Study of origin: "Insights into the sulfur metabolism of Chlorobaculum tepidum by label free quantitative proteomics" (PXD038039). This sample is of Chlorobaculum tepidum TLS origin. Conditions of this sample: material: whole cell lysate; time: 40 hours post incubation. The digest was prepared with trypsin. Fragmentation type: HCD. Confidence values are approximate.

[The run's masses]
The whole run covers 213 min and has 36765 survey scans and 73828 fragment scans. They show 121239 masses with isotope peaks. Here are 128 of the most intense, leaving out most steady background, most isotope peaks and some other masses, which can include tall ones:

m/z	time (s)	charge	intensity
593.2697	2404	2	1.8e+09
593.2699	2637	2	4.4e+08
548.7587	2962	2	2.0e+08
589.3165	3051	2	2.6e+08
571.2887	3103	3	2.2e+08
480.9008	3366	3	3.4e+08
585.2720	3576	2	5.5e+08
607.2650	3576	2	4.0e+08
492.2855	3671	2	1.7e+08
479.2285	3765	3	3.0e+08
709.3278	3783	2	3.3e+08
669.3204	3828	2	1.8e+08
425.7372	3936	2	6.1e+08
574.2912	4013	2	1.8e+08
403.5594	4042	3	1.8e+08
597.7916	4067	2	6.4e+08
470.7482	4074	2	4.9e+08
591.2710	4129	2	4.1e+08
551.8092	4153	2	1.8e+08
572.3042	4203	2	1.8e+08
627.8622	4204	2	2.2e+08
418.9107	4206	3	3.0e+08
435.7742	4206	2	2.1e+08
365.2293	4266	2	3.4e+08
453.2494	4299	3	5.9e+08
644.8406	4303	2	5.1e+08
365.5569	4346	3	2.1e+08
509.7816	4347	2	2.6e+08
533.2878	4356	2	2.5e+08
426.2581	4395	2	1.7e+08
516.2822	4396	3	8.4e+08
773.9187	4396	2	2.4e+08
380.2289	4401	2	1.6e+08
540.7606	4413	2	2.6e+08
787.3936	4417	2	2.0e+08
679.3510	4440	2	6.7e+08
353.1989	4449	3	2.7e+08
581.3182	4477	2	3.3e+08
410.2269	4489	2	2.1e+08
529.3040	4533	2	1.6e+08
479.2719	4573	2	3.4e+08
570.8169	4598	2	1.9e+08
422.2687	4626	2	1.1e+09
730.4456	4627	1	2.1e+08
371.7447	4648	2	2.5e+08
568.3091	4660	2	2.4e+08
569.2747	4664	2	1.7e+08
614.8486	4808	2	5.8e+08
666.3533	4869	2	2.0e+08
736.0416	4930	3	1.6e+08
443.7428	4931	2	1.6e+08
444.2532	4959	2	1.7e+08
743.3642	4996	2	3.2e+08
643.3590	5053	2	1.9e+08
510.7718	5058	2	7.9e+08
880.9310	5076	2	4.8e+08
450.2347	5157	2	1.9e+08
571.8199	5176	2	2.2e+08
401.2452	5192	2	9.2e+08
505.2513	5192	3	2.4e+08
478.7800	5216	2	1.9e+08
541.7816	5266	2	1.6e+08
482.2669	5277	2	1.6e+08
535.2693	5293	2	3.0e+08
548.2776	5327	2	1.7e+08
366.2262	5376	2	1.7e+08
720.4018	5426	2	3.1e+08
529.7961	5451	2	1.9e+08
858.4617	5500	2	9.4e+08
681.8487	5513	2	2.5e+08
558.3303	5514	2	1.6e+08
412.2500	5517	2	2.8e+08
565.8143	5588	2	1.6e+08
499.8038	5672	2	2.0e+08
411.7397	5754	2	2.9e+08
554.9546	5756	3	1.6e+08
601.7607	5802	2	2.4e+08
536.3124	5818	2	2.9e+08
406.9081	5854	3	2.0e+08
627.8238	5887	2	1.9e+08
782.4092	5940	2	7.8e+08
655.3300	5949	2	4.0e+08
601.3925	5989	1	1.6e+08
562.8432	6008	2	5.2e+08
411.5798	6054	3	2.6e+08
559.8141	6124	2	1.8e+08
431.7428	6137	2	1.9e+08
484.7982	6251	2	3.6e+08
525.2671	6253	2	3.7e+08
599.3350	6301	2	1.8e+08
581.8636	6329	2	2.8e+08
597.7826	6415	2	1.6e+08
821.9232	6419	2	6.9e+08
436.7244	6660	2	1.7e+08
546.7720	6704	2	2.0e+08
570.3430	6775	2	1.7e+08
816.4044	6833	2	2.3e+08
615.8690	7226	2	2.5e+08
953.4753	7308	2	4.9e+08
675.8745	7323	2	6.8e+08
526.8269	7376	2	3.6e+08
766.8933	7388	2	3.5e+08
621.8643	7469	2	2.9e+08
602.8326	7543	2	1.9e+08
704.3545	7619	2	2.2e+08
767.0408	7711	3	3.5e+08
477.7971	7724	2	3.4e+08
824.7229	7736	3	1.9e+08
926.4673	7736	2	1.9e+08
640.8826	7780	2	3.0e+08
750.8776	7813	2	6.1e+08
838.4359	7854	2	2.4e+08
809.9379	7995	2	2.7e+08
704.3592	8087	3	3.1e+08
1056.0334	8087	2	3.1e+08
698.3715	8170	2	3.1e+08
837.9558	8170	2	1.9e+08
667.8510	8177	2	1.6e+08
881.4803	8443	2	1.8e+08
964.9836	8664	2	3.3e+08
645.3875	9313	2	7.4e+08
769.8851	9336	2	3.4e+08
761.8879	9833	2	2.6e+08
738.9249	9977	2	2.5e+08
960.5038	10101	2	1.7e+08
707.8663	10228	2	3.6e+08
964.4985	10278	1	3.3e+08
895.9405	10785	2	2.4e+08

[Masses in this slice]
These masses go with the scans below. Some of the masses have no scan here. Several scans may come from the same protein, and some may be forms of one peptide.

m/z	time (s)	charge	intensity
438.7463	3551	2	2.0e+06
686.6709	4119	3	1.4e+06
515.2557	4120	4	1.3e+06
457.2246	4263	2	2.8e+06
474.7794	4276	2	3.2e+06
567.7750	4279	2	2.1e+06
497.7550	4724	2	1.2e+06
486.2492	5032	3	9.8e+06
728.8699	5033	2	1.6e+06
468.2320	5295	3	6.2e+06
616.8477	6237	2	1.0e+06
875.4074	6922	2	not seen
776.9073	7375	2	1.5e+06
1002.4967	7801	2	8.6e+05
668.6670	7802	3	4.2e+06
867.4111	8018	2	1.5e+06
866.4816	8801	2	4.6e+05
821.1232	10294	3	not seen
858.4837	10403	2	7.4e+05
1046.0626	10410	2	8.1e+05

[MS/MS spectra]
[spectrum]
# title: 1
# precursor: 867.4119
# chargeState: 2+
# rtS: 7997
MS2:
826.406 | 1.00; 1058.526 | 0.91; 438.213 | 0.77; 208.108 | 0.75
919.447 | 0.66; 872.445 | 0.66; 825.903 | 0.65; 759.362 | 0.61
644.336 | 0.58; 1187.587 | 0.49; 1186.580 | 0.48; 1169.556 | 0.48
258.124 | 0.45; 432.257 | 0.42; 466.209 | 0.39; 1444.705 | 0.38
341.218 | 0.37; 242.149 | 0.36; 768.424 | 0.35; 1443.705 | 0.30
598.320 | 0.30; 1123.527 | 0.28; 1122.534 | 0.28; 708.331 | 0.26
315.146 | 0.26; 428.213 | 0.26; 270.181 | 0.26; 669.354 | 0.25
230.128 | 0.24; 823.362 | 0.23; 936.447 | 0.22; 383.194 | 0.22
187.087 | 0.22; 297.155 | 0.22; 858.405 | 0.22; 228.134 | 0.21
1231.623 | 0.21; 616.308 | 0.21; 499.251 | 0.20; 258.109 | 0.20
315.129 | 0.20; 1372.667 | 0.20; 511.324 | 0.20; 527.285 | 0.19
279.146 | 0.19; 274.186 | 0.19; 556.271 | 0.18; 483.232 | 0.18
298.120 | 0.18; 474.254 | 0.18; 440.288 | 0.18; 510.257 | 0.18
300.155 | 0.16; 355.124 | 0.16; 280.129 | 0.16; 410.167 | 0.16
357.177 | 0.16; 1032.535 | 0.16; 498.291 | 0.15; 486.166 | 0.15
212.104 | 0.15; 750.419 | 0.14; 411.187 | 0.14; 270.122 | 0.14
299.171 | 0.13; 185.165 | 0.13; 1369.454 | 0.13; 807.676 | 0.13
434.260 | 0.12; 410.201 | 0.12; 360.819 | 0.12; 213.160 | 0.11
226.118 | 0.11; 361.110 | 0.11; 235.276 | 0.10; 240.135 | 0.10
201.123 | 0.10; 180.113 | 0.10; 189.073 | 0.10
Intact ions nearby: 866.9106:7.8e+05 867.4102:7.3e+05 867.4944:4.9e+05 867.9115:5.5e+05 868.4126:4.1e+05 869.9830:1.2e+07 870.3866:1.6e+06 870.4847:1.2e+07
Putative peptide: QPAWQWLDM[Oxidation]ESAVR at M+1 (confidence 90%)
From: Probable phosphoketolase (CT1524, Q8KCA0)
Labelled peaks: y(9)-CH4SO (1058.526); b(2)-H2O (208.108); y(8)-CH4SO (872.445); y(7)-CH4SO (759.362); y(6)-CH4SO (644.336); y(10)-CH4SO iso1 (1187.587); y(10)-CH4SO (1186.580); y(4) (432.257); b(4)-NH3 (466.209); y(12)-CH4SO iso1 (1444.705); y(12)-CH4SO (1443.705); y(9) (1122.534); y(6) (708.331); y(7) (823.362); y(8) (936.447); b(3) (297.155); parent-NH3^2+ (858.405); y(11)-CH4SO (1372.667); b(3)-H2O (279.146); y(2) (274.186); b(4) (483.232); b(3)-NH3 (280.129); b(2) (226.118)

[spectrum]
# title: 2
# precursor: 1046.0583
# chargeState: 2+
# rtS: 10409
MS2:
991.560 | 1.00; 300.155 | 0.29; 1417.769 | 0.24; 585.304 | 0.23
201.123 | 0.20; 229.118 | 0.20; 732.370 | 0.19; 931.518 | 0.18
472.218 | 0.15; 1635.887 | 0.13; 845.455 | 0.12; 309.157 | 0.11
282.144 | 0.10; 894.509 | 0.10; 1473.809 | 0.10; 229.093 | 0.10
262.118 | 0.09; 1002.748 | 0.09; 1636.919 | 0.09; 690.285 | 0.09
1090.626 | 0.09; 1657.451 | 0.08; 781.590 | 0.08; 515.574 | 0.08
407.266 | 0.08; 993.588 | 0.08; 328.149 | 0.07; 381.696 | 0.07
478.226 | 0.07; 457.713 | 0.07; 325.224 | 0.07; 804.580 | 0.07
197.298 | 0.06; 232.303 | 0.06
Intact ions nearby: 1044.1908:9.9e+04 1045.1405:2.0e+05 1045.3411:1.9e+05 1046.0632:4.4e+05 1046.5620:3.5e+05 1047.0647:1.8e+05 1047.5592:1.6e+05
Putative peptide: EVAIFNPTEVPPNYLFLK (confidence 90%)
From: DHH family protein (CT1181, Q8KD73)
Labelled peaks: y(8) (991.560); b(3) (300.155); y(12) (1417.769); internal PPNYL (585.304); a(2) (201.123); b(2) (229.118); internal PPNYLF (732.370); internal PPNY (472.218); internal PPN (309.157); b(3)-H2O (282.144); y(7) (894.509); internal FN (262.118); y(9) (1090.626); y(3) (407.266); internal PTE (328.149)

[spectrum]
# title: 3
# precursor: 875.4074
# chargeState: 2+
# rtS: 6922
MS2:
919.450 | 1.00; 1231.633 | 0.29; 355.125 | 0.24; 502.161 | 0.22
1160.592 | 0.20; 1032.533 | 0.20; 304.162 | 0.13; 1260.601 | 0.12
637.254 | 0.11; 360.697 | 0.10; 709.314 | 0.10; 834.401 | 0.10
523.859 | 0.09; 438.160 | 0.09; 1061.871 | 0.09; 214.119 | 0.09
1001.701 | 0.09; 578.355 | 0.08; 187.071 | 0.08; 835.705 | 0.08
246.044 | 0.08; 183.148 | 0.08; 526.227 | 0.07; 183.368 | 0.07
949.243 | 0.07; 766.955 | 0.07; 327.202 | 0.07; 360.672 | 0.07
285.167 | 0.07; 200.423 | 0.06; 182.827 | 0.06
Putative peptide: QGEGM[Oxidation]AQLPLFEEER (confidence 90%)
From: site-specific DNA-methyltransferase (adenine-specific) (CT1729, Q8KBQ5)
Labelled peaks: y(7) (919.450); y(10) (1231.633); b(4)-NH3 (355.125); b(5)-NH3 (502.161); y(9) (1160.592); y(8) (1032.533); y(2) (304.162); y(5) (709.314); internal GE (187.071); b(6)-CH4SO (526.227)

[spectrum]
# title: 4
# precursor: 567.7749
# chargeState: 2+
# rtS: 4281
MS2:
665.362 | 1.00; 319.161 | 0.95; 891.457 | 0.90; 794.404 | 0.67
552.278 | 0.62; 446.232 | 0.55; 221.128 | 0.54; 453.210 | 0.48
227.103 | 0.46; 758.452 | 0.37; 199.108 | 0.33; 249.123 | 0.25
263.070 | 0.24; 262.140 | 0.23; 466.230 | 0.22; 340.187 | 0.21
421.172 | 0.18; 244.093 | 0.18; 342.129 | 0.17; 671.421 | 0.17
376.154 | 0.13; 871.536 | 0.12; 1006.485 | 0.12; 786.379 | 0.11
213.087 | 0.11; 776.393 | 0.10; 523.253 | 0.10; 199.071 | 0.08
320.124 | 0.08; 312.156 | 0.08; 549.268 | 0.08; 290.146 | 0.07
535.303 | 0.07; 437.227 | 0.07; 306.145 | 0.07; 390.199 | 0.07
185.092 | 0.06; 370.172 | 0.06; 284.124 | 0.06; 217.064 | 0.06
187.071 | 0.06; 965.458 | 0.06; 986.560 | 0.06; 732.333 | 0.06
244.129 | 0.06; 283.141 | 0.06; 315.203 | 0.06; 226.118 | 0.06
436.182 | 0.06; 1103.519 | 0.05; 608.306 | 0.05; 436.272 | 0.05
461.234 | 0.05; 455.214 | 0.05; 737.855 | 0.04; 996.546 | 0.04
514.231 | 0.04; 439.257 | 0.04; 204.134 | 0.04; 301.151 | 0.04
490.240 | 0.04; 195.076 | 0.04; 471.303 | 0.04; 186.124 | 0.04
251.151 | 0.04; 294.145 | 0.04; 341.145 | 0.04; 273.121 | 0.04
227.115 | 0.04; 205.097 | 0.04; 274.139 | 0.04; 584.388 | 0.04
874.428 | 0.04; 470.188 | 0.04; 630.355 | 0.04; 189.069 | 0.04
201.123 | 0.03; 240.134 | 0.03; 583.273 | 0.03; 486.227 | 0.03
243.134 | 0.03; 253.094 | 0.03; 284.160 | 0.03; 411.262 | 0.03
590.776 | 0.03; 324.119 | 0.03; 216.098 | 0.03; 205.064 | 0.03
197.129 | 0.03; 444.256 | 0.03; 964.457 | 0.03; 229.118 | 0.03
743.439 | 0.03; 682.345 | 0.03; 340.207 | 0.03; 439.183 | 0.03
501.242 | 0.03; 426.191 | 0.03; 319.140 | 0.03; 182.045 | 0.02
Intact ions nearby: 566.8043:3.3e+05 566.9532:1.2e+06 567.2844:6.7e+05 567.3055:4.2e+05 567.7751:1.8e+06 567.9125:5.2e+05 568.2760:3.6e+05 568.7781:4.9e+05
Putative peptide: GADPELVYDR (confidence 99%)
From: DHH family protein (CT1181, Q8KD73)
Labelled peaks: y(5) (665.362); y(7) (891.457); y(6) (794.404); y(4) (552.278); y(7)^2+ (446.232); y(3) (453.210); internal PEL (340.187); b(3) (244.093); internal DPE (342.129); y(8) (1006.485); y(6)-H2O (776.393); y(2) (290.146); y(7)-H2O^2+ (437.227); internal ADP (284.124); y(3)-NH3 (436.182); internal DPEL (455.214); internal PELV (439.257); b(4) (341.145); y(2)-NH3 (273.121); y(7)-NH3 (874.428); b(5) (470.188); b(6) (583.273); internal DPE-H2O (324.119); a(3) (216.098); b(7) (682.345)
Probably mixed in: M[Oxidation]DLSSLRPAK (2+), giving b(2) (263.070); y(3) (315.203); b(3) (376.154); y(4) (471.303); y(5) (584.388); y(6) (671.421); y(7) (758.452); y(8) (871.536); y(9) (986.560)

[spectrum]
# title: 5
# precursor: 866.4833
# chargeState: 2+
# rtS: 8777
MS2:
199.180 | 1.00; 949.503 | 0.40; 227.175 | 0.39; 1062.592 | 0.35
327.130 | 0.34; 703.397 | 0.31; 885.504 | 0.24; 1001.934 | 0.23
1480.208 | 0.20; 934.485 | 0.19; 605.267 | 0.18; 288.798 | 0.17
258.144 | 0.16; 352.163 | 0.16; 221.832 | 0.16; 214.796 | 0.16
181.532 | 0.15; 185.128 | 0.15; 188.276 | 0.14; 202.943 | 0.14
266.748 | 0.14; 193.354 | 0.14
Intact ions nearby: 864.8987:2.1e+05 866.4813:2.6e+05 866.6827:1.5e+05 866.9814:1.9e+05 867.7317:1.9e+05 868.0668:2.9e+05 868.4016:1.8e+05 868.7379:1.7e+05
Putative peptide: LIAGDSLLVM[Oxidation]NSLLEK (confidence 90%)
From: site-specific DNA-methyltransferase (adenine-specific) (CT1729, Q8KBQ5)
Labelled peaks: a(2) (199.180); y(8) (949.503); b(2) (227.175); y(9) (1062.592); y(6) (703.397); y(8)-CH4SO (885.504); y(2)-H2O (258.144); internal IA (185.128)

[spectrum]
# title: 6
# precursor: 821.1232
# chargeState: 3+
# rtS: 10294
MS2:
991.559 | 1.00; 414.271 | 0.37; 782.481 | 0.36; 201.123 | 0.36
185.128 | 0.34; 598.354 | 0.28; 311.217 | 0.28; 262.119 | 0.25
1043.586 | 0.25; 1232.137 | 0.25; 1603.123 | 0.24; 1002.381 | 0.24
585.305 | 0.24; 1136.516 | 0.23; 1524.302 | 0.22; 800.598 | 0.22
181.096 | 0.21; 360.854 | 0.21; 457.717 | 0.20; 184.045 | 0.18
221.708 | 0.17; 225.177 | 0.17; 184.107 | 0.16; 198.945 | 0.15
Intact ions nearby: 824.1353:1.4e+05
Putative peptide: ALGKEVAIFNPTEVPPNYLFLK at M+1 (confidence 60%)
From: DHH family protein (CT1181, Q8KD73), if the peptide is right
Labelled peaks: y(8) (991.559); b(8) (782.481); b(2) (185.128); b(6) (598.354); b(10) (1043.586); internal PPNYL (585.305)

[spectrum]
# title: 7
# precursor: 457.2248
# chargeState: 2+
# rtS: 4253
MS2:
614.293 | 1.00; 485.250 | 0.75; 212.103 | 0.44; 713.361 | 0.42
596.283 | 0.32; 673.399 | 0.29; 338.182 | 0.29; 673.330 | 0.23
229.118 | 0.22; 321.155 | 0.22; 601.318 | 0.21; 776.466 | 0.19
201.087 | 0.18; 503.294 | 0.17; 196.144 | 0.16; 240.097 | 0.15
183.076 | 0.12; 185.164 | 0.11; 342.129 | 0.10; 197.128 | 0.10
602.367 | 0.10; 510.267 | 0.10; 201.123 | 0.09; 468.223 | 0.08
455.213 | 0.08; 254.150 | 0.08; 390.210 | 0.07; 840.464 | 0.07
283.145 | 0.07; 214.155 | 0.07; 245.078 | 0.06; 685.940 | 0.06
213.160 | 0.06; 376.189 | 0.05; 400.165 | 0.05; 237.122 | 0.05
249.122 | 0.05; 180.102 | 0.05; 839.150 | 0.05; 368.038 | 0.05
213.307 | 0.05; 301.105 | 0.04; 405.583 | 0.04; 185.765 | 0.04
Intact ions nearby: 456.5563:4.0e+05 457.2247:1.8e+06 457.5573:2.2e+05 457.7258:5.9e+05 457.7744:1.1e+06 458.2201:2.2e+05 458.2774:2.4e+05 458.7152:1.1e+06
Putative peptide: EAVEFYR (confidence 99%)
From: site-specific DNA-methyltransferase (adenine-specific) (CT1729, Q8KBQ5)
Labelled peaks: y(4) (614.293); y(3) (485.250); y(5) (713.361); y(4)-H2O (596.283); y(2) (338.182); internal VE (229.118); y(2)-NH3 (321.155); b(2) (201.087); b(2)-H2O (183.076); internal VE-CO (201.123); y(3)-NH3 (468.223); internal VEF (376.189)

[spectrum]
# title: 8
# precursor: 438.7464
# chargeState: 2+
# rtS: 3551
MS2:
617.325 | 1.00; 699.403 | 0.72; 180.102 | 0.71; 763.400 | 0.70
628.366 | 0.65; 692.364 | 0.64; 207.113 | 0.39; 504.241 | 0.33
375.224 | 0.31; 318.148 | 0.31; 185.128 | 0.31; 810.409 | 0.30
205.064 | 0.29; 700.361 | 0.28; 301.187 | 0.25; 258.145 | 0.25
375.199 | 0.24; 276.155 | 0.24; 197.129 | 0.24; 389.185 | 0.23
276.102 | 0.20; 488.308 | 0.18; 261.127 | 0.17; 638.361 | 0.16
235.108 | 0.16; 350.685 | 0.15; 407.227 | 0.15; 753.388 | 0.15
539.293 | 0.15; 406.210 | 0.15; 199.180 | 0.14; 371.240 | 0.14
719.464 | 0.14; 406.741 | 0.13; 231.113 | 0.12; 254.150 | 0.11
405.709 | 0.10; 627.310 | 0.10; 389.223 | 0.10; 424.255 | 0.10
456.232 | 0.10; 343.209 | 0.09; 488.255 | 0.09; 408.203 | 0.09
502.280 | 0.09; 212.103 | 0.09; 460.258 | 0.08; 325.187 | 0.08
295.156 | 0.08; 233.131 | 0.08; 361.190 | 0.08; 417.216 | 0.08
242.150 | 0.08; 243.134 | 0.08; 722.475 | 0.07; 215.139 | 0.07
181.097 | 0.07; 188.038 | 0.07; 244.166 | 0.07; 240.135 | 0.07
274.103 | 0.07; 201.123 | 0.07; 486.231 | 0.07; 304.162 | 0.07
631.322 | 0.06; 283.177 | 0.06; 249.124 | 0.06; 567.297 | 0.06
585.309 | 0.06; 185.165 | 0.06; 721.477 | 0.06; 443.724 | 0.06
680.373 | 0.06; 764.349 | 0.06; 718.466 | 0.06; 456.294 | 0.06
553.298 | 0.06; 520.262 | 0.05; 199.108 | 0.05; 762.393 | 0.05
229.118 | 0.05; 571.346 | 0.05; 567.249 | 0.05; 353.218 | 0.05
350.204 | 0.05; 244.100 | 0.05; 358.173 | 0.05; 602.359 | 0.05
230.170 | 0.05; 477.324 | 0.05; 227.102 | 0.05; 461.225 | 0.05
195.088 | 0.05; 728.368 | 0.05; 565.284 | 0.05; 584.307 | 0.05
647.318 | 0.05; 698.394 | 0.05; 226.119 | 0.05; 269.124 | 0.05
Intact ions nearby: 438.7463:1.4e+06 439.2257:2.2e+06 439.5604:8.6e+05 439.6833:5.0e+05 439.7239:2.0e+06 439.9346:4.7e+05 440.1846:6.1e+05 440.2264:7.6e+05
Putative peptide: LAGM[Oxidation]LVEK (confidence 99%)
From: DHH family protein (CT1181, Q8KD73)
Labelled peaks: y(7)-CH4SO (699.403); y(7) (763.400); y(6)-CH4SO (628.366); y(6) (692.364); y(3) (375.224); internal GM[Oxidation]L (318.148); b(2) (185.128); y(2)-H2O (258.145); y(2) (276.155); b(4) (389.185); internal AGM[Oxidation] (276.102); y(4) (488.308); b(4)-CH4SO (325.187); a(4) (361.190); internal GM[Oxidation]LV (417.216); b(3) (242.150); y(5)-CH4SO (571.346)

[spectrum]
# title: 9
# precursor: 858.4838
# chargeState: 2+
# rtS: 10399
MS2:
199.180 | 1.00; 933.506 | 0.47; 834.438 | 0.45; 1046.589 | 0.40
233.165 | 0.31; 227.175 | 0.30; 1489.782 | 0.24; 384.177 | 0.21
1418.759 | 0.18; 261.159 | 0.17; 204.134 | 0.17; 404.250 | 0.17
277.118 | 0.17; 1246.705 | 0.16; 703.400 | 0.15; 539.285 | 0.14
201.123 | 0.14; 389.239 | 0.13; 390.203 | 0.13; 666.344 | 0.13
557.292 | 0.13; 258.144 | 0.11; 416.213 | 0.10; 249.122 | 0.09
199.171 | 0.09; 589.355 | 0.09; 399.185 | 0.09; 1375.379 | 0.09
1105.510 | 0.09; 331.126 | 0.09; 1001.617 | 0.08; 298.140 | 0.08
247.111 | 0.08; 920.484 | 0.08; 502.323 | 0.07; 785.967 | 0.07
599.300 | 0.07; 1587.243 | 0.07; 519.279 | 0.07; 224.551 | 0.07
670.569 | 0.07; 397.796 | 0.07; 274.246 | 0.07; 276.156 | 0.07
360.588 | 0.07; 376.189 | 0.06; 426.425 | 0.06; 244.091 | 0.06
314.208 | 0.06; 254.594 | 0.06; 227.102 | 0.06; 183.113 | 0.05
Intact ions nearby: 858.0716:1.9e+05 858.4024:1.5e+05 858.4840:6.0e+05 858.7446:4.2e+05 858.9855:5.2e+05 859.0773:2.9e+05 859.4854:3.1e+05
Compared with scan 5, the neutral mass is about 16.00 Da lighter. Recurring here: scan 5's b(2) and y(6). Moved by the same mass: that scan's y(8) to 933.506, y(9) to 1046.589.
Putative peptide: LIAGDSLLVMNSLLEK (confidence 99%)
From: site-specific DNA-methyltransferase (adenine-specific) (CT1729, Q8KBQ5)
Labelled peaks: a(2) (199.180); y(8) (933.506); y(7) (834.438); y(9) (1046.589); b(2) (227.175); y(14) (1489.782); y(13) (1418.759); y(11) (1246.705); y(6) (703.400); b(6)-H2O (539.285); internal SL (201.123); y(3) (389.239); b(6) (557.292); y(2)-H2O (258.144); y(5) (589.355); internal AGDS (331.126); y(4) (502.323); y(2) (276.156); internal AGD (244.091); internal SLL (314.208); internal SL-H2O (183.113)

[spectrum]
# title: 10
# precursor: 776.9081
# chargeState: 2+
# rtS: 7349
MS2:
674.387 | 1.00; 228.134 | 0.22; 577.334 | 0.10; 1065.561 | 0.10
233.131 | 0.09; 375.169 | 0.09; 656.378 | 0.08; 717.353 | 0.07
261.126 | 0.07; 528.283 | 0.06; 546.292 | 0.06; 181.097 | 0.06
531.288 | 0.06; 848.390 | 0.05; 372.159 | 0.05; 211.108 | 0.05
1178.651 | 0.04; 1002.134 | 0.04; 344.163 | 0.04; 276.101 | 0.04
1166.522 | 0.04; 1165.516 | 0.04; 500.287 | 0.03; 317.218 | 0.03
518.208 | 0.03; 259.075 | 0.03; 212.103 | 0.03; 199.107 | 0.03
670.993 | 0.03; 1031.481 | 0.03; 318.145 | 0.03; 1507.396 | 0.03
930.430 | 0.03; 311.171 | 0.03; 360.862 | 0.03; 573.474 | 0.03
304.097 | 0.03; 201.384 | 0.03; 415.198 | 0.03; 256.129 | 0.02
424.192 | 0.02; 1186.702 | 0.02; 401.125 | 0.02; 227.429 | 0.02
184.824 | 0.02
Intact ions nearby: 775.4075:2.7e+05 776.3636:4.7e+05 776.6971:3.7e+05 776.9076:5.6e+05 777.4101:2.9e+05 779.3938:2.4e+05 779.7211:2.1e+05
Putative peptide: VQM[Oxidation]IYIDPPYGIK (confidence 99%)
From: site-specific DNA-methyltransferase (adenine-specific) (CT1729, Q8KBQ5)
Labelled peaks: y(6) (674.387); b(2) (228.134); y(5) (577.334); y(9) (1065.561); internal M[Oxidation]I-CO (233.131); b(3) (375.169); internal M[Oxidation]I (261.126); internal PPYGI (528.283); b(2)-NH3 (211.108); y(10) (1178.651); internal QM[Oxidation] (276.101); y(3) (317.218); internal PYG (318.145); b(3)-CH4SO (311.171); internal PPYG (415.198); internal M[Oxidation]IY (424.192)
Probably mixed in: M[Oxidation]PSAVGYQPTLSTEMGELQDR (3+), giving y(4) (531.288); y(6) (717.353); y(7) (848.390); y(10) (1165.516)

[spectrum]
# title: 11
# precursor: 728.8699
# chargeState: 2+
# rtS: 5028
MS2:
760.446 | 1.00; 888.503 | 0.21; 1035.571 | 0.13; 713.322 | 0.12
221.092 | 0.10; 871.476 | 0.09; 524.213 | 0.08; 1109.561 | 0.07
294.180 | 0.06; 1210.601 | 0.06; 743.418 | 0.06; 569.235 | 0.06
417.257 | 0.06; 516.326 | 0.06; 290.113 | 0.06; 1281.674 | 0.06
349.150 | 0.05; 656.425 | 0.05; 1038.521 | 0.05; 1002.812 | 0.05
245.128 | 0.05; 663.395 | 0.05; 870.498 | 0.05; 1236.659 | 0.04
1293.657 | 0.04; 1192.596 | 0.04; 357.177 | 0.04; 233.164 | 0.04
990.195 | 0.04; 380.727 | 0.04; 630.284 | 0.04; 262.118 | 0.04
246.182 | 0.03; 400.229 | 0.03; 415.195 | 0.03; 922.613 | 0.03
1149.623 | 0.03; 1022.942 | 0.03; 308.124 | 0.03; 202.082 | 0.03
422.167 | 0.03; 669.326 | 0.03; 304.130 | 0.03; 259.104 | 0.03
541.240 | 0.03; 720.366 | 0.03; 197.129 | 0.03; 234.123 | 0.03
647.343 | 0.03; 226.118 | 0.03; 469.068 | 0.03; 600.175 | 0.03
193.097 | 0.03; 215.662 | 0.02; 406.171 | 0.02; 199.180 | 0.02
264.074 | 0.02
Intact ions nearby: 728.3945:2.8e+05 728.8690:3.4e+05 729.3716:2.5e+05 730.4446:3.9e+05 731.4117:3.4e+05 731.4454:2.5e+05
Putative peptide: YGSNFQPFVNKR (confidence 99%)
From: site-specific DNA-methyltransferase (adenine-specific) (CT1729, Q8KBQ5)
Labelled peaks: y(6) (760.446); y(7) (888.503); y(8) (1035.571); b(2) (221.092); y(7)-NH3 (871.476); y(6)-NH3 (743.418); b(5) (569.235); y(3) (417.257); y(4) (516.326); b(3)-H2O (290.113); internal SNF (349.150); internal PF (245.128); y(5) (663.395); y(10) (1236.659); y(11) (1293.657); y(6)^2+ (380.727); internal NF (262.118); y(3)-NH3 (400.229); y(9) (1149.623); b(3) (308.124); internal SN (202.082); b(4) (422.167); internal GSN (259.104); a(5) (541.240); parent-NH3^2+ (720.366); internal NF-CO (234.123); y(11)^2+ (647.343); internal QP (226.118); a(2) (193.097); internal GSNF (406.171)

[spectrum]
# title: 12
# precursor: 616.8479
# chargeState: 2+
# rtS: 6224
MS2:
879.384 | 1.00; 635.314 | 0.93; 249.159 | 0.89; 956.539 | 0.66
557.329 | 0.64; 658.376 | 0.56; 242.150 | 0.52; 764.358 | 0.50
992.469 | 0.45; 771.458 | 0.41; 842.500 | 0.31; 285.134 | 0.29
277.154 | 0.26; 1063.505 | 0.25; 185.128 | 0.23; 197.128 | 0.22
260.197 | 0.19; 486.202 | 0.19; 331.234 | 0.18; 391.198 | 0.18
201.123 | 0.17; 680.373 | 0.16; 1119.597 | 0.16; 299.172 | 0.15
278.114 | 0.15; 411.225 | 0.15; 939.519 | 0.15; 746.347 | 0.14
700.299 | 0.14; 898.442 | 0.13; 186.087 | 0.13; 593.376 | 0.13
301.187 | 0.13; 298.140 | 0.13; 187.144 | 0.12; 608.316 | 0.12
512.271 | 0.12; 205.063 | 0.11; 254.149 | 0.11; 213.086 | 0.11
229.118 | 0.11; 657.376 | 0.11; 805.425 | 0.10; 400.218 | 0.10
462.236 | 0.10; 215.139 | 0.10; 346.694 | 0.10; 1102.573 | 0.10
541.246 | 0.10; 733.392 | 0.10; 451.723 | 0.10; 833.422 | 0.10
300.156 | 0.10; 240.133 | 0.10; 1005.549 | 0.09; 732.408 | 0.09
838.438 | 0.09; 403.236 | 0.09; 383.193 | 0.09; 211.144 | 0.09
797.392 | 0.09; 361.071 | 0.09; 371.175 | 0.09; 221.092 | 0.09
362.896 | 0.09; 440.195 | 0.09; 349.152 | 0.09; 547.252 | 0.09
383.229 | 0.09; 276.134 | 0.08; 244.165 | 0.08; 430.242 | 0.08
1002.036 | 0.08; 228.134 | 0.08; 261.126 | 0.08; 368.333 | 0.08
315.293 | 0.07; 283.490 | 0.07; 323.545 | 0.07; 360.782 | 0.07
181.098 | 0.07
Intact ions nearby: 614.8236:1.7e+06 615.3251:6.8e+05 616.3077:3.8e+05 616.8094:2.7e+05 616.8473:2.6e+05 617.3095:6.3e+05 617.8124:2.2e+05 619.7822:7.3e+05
Putative peptide: IYNALTPEALK (confidence 99%)
From: DHH family protein (CT1181, Q8KD73)
Labelled peaks: a(2) (249.159); y(9) (956.539); y(5) (557.329); y(6) (658.376); y(7) (771.458); y(8) (842.500); b(2) (277.154); y(2) (260.197); y(3) (331.234); b(3) (391.198); y(10) (1119.597); internal NAL (299.172); internal PEAL (411.225); y(9)-NH3 (939.519); internal PEA (298.140); internal NALT (400.218); b(4) (462.236); y(10)-NH3 (1102.573); internal YNA (349.152); internal ALTP (383.229)
Probably mixed in: GLALDEPSFER (2+), giving b(3) (242.150); y(5) (635.314); y(6) (764.358); y(7) (879.384); y(8) (992.469); y(9) (1063.505)

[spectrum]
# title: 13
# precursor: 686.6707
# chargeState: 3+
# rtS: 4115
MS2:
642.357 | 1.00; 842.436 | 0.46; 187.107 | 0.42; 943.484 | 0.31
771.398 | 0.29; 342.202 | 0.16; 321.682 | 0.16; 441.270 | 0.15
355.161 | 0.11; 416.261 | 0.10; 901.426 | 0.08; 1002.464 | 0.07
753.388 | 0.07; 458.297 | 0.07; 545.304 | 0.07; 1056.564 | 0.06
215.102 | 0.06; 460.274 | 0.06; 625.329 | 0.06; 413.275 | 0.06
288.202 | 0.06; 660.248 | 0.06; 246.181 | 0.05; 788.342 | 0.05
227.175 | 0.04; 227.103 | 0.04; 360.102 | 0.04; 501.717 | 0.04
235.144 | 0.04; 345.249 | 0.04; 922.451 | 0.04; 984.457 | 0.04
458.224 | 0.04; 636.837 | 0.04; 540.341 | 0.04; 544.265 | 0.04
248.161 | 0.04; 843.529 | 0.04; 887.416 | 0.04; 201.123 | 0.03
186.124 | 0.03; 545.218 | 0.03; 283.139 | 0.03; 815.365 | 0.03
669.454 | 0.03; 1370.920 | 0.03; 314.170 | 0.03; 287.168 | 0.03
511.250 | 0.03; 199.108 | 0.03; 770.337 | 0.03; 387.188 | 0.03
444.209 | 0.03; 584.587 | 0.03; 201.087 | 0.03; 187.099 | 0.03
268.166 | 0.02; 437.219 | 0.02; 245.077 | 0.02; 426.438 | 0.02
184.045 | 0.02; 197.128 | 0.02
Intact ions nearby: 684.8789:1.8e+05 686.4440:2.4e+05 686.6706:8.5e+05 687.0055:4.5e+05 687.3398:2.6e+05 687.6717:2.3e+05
Putative peptide: DVKDGKDEDLTAEPEQIR (confidence 99%)
From: site-specific DNA-methyltransferase (adenine-specific) (CT1729, Q8KBQ5)
Labelled peaks: y(5) (642.357); y(7) (842.436); a(2) (187.107); y(8) (943.484); y(6) (771.398); y(5)^2+ (321.682); internal PEQ (355.161); y(3) (416.261); y(6)-H2O (753.388); y(4) (545.304); y(9) (1056.564); b(2) (215.102); b(6)-H2O (625.329); y(2) (288.202); internal EP (227.103); internal DED (360.102); b(9)^2+ (501.717); y(16)^2+ (922.451); b(4) (458.224); b(8) (887.416); internal GK (186.124); internal EP-CO (199.108); b(8)^2+ (444.209); internal AE (201.087); internal DE (245.077)

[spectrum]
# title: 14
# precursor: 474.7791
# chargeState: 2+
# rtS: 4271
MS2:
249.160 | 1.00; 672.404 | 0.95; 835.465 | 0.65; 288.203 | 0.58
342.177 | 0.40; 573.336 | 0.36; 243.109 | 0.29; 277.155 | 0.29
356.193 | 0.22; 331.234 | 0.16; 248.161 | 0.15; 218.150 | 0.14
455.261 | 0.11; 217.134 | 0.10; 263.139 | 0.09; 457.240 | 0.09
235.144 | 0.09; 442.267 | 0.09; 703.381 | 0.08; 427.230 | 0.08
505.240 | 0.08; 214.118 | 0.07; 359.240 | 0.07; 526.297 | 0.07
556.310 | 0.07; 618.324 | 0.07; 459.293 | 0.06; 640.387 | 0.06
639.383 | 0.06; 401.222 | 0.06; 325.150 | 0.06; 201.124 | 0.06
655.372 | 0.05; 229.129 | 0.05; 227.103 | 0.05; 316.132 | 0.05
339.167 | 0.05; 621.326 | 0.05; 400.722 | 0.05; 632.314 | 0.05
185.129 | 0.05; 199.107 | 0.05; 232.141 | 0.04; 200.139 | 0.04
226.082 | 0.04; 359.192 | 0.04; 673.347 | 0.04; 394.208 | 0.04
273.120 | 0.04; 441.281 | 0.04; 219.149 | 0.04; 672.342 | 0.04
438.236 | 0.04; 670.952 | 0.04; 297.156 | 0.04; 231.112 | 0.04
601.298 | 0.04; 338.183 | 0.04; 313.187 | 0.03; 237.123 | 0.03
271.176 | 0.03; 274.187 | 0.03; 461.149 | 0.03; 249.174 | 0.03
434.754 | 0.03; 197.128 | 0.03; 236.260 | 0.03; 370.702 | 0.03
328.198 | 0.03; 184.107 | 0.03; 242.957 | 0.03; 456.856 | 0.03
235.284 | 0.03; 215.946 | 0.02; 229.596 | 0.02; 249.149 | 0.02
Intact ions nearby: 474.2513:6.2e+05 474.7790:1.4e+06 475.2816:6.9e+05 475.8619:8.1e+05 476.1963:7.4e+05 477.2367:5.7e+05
Putative peptide: IYVNQLAK (confidence 99%)
From: DHH family protein (CT1181, Q8KD73)
Labelled peaks: a(2) (249.160); y(6) (672.404); y(7) (835.465); internal VNQ (342.177); y(5) (573.336); internal NQ (243.109); b(2) (277.155); internal NQL (356.193); y(3) (331.234); y(2) (218.150); internal VNQL (455.261); internal YV (263.139); internal YV-CO (235.144); y(4)-NH3 (442.267); internal NQLA (427.230); internal YVNQ (505.240); internal VN (214.118); y(5)-NH3 (556.310); b(5) (618.324); y(4) (459.293); y(2)-NH3 (201.124); y(6)-NH3 (655.372); internal LA (185.129); y(2)-H2O (200.139); y(4)-H2O (441.281); b(5)-NH3 (601.298); internal QLA (313.187)

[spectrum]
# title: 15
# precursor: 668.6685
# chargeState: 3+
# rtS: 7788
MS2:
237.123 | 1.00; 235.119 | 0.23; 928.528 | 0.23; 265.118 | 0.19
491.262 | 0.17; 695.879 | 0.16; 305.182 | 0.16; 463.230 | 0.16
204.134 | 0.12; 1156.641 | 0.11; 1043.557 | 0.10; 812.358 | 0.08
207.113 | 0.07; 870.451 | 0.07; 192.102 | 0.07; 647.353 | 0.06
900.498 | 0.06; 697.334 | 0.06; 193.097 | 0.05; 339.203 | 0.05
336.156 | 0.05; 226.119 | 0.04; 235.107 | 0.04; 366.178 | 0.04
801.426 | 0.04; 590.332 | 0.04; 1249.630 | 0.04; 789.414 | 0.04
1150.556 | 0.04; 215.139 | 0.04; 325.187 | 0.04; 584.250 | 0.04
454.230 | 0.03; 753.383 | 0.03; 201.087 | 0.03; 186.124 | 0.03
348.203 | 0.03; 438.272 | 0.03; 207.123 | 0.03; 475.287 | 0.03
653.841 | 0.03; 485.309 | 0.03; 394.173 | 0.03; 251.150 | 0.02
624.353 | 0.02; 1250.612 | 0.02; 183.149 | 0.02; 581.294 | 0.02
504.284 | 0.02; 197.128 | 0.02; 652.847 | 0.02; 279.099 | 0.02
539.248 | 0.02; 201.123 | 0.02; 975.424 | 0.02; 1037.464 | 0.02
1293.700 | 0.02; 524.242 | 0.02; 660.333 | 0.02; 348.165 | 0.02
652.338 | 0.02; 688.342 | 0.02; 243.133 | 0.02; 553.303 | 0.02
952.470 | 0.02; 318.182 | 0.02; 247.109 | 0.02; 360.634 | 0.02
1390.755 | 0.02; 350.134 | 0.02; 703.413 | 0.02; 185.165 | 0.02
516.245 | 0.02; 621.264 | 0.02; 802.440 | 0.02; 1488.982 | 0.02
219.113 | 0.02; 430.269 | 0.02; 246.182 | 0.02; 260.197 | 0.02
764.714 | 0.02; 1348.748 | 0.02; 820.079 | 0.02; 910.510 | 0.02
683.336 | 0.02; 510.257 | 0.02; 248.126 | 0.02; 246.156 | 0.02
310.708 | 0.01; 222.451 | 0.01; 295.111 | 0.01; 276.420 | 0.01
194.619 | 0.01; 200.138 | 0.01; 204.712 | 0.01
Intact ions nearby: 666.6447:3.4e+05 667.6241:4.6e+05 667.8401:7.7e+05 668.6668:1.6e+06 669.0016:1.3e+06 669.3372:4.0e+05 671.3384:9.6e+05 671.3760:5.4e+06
Putative peptide: TYAYDPHLDPQLVWTGK (confidence 99%)
From: site-specific DNA-methyltransferase (adenine-specific) (CT1729, Q8KBQ5)
Labelled peaks: a(2) (237.123); internal PH (235.119); y(8) (928.528); b(2) (265.118); y(4) (491.262); y(12)^2+ (695.879); y(3) (305.182); internal DPHL (463.230); y(2) (204.134); y(10) (1156.641); y(9) (1043.557); internal YA-CO (207.113); y(15)^2+ (870.451); y(11)^2+ (647.353); internal PQL (339.203); b(3) (336.156); internal PQ (226.119); internal YA (235.107); internal HLD (366.178); y(5) (590.332); internal LDPQ (454.230); y(2)-H2O (186.124); internal PHL (348.203); internal PQLV (438.272); internal PH-CO (207.123); internal HL (251.150); internal PQLVW (624.353); internal YD (279.099); y(11) (1293.700); internal PHLDPQ (688.342); b(2)-H2O (247.109); y(12) (1390.755); internal AYD (350.134); y(6) (703.413); y(8)-H2O (910.510)

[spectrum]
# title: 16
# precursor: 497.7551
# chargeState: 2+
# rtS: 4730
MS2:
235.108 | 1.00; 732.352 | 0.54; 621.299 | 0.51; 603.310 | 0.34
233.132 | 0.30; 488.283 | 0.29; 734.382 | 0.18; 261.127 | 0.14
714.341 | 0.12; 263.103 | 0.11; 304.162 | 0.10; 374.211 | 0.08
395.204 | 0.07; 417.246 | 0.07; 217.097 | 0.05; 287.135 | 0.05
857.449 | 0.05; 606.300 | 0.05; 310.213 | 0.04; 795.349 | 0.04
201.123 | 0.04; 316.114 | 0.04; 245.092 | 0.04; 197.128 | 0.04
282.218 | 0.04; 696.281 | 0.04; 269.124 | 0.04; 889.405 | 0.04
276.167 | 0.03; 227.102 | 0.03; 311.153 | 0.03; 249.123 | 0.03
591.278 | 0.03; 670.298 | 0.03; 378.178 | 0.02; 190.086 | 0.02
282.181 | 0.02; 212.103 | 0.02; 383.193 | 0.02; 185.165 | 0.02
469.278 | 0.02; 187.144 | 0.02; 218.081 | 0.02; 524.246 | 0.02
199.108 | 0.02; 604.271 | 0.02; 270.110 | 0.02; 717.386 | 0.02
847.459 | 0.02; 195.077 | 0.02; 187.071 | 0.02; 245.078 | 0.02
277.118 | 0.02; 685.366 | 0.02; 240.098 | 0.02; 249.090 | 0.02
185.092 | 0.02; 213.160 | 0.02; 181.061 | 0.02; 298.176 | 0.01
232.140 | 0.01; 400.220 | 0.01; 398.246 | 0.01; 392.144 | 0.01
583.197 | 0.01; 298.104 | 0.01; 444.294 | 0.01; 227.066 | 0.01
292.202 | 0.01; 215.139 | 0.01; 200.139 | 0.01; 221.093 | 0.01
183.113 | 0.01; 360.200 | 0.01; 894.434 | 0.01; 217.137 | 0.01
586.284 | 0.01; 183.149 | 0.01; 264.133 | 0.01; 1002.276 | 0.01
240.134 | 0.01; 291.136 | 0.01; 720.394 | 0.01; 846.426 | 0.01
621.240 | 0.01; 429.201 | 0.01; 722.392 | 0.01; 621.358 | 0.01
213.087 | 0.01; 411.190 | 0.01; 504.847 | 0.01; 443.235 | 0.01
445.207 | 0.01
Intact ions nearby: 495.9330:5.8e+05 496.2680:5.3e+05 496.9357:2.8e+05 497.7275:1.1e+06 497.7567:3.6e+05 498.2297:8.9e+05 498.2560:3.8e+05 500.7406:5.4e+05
Putative peptide: M[Oxidation]IIPEYGR (confidence 99%)
From: DHH family protein (CT1181, Q8KD73)
Labelled peaks: y(5) (621.299); a(2) (233.132); y(6) (734.382); b(2) (261.127); b(3) (374.211); y(3) (395.204); b(3)-CH4SO (310.213); b(2)-CH4SO (197.128); y(5)^2+ (311.153); y(3)-NH3 (378.178); y(4) (524.246); y(5)-NH3 (604.271); y(2) (232.140)
Probably mixed in: DFEDAIER (2+), giving b(2) (263.103); y(2) (304.162); b(3) (392.144); y(3) (417.246); y(4) (488.283); y(5) (603.310); y(6) (732.352)

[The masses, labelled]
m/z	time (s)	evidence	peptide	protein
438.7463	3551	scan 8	LAGM[Oxidation]LVEK	DHH family protein (Q8KD73)
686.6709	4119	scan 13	DVKDGKDEDLTAEPEQIR	site-specific DNA-methyltransferase (adenine-specific) (Q8KBQ5)
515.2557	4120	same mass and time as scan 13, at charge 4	DVKDGKDEDLTAEPEQIR	site-specific DNA-methyltransferase (adenine-specific) (Q8KBQ5)
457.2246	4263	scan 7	EAVEFYR	site-specific DNA-methyltransferase (adenine-specific) (Q8KBQ5)
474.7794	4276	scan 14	IYVNQLAK	DHH family protein (Q8KD73)
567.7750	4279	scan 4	GADPELVYDR	DHH family protein (Q8KD73)
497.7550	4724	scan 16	M[Oxidation]IIPEYGR	DHH family protein (Q8KD73)
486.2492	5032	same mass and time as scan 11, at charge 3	YGSNFQPFVNKR	site-specific DNA-methyltransferase (adenine-specific) (Q8KBQ5)
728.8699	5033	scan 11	YGSNFQPFVNKR	site-specific DNA-methyltransferase (adenine-specific) (Q8KBQ5)
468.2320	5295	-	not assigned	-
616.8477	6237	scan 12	IYNALTPEALK	DHH family protein (Q8KD73)
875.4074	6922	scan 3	QGEGM[Oxidation]AQLPLFEEER	site-specific DNA-methyltransferase (adenine-specific) (Q8KBQ5)
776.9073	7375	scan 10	VQM[Oxidation]IYIDPPYGIK	site-specific DNA-methyltransferase (adenine-specific) (Q8KBQ5)
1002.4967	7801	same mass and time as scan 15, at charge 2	TYAYDPHLDPQLVWTGK	site-specific DNA-methyltransferase (adenine-specific) (Q8KBQ5)
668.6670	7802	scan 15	TYAYDPHLDPQLVWTGK	site-specific DNA-methyltransferase (adenine-specific) (Q8KBQ5)
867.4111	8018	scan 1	QPAWQWLDM[Oxidation]ESAVR at M+1	CT1524
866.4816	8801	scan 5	LIAGDSLLVM[Oxidation]NSLLEK	site-specific DNA-methyltransferase (adenine-specific) (Q8KBQ5)
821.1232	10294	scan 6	ALGKEVAIFNPTEVPPNYLFLK at M+1 (uncertain)	DHH family protein (Q8KD73), if the peptide is right
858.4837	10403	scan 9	LIAGDSLLVMNSLLEK	site-specific DNA-methyltransferase (adenine-specific) (Q8KBQ5)
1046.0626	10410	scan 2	EVAIFNPTEVPPNYLFLK	DHH family protein (Q8KD73)

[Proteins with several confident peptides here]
- Scans 2, 4, 8, 12, 14 and 16: 6 peptides of DHH family protein (CT1181, Q8KD73). These scans cover residues 1-8, 57-74, 204-232 and 306-313 of its 353 residues. Scan 6 may belong here too.
- Scans 3, 5, 7, 9, 10, 11, 13 and 15: 7 peptides of site-specific DNA-methyltransferase (adenine-specific) (CT1729, Q8KBQ5). These scans cover residues 47-63, 107-121, 127-133, 142-157 and 164-206 of its 1122 residues.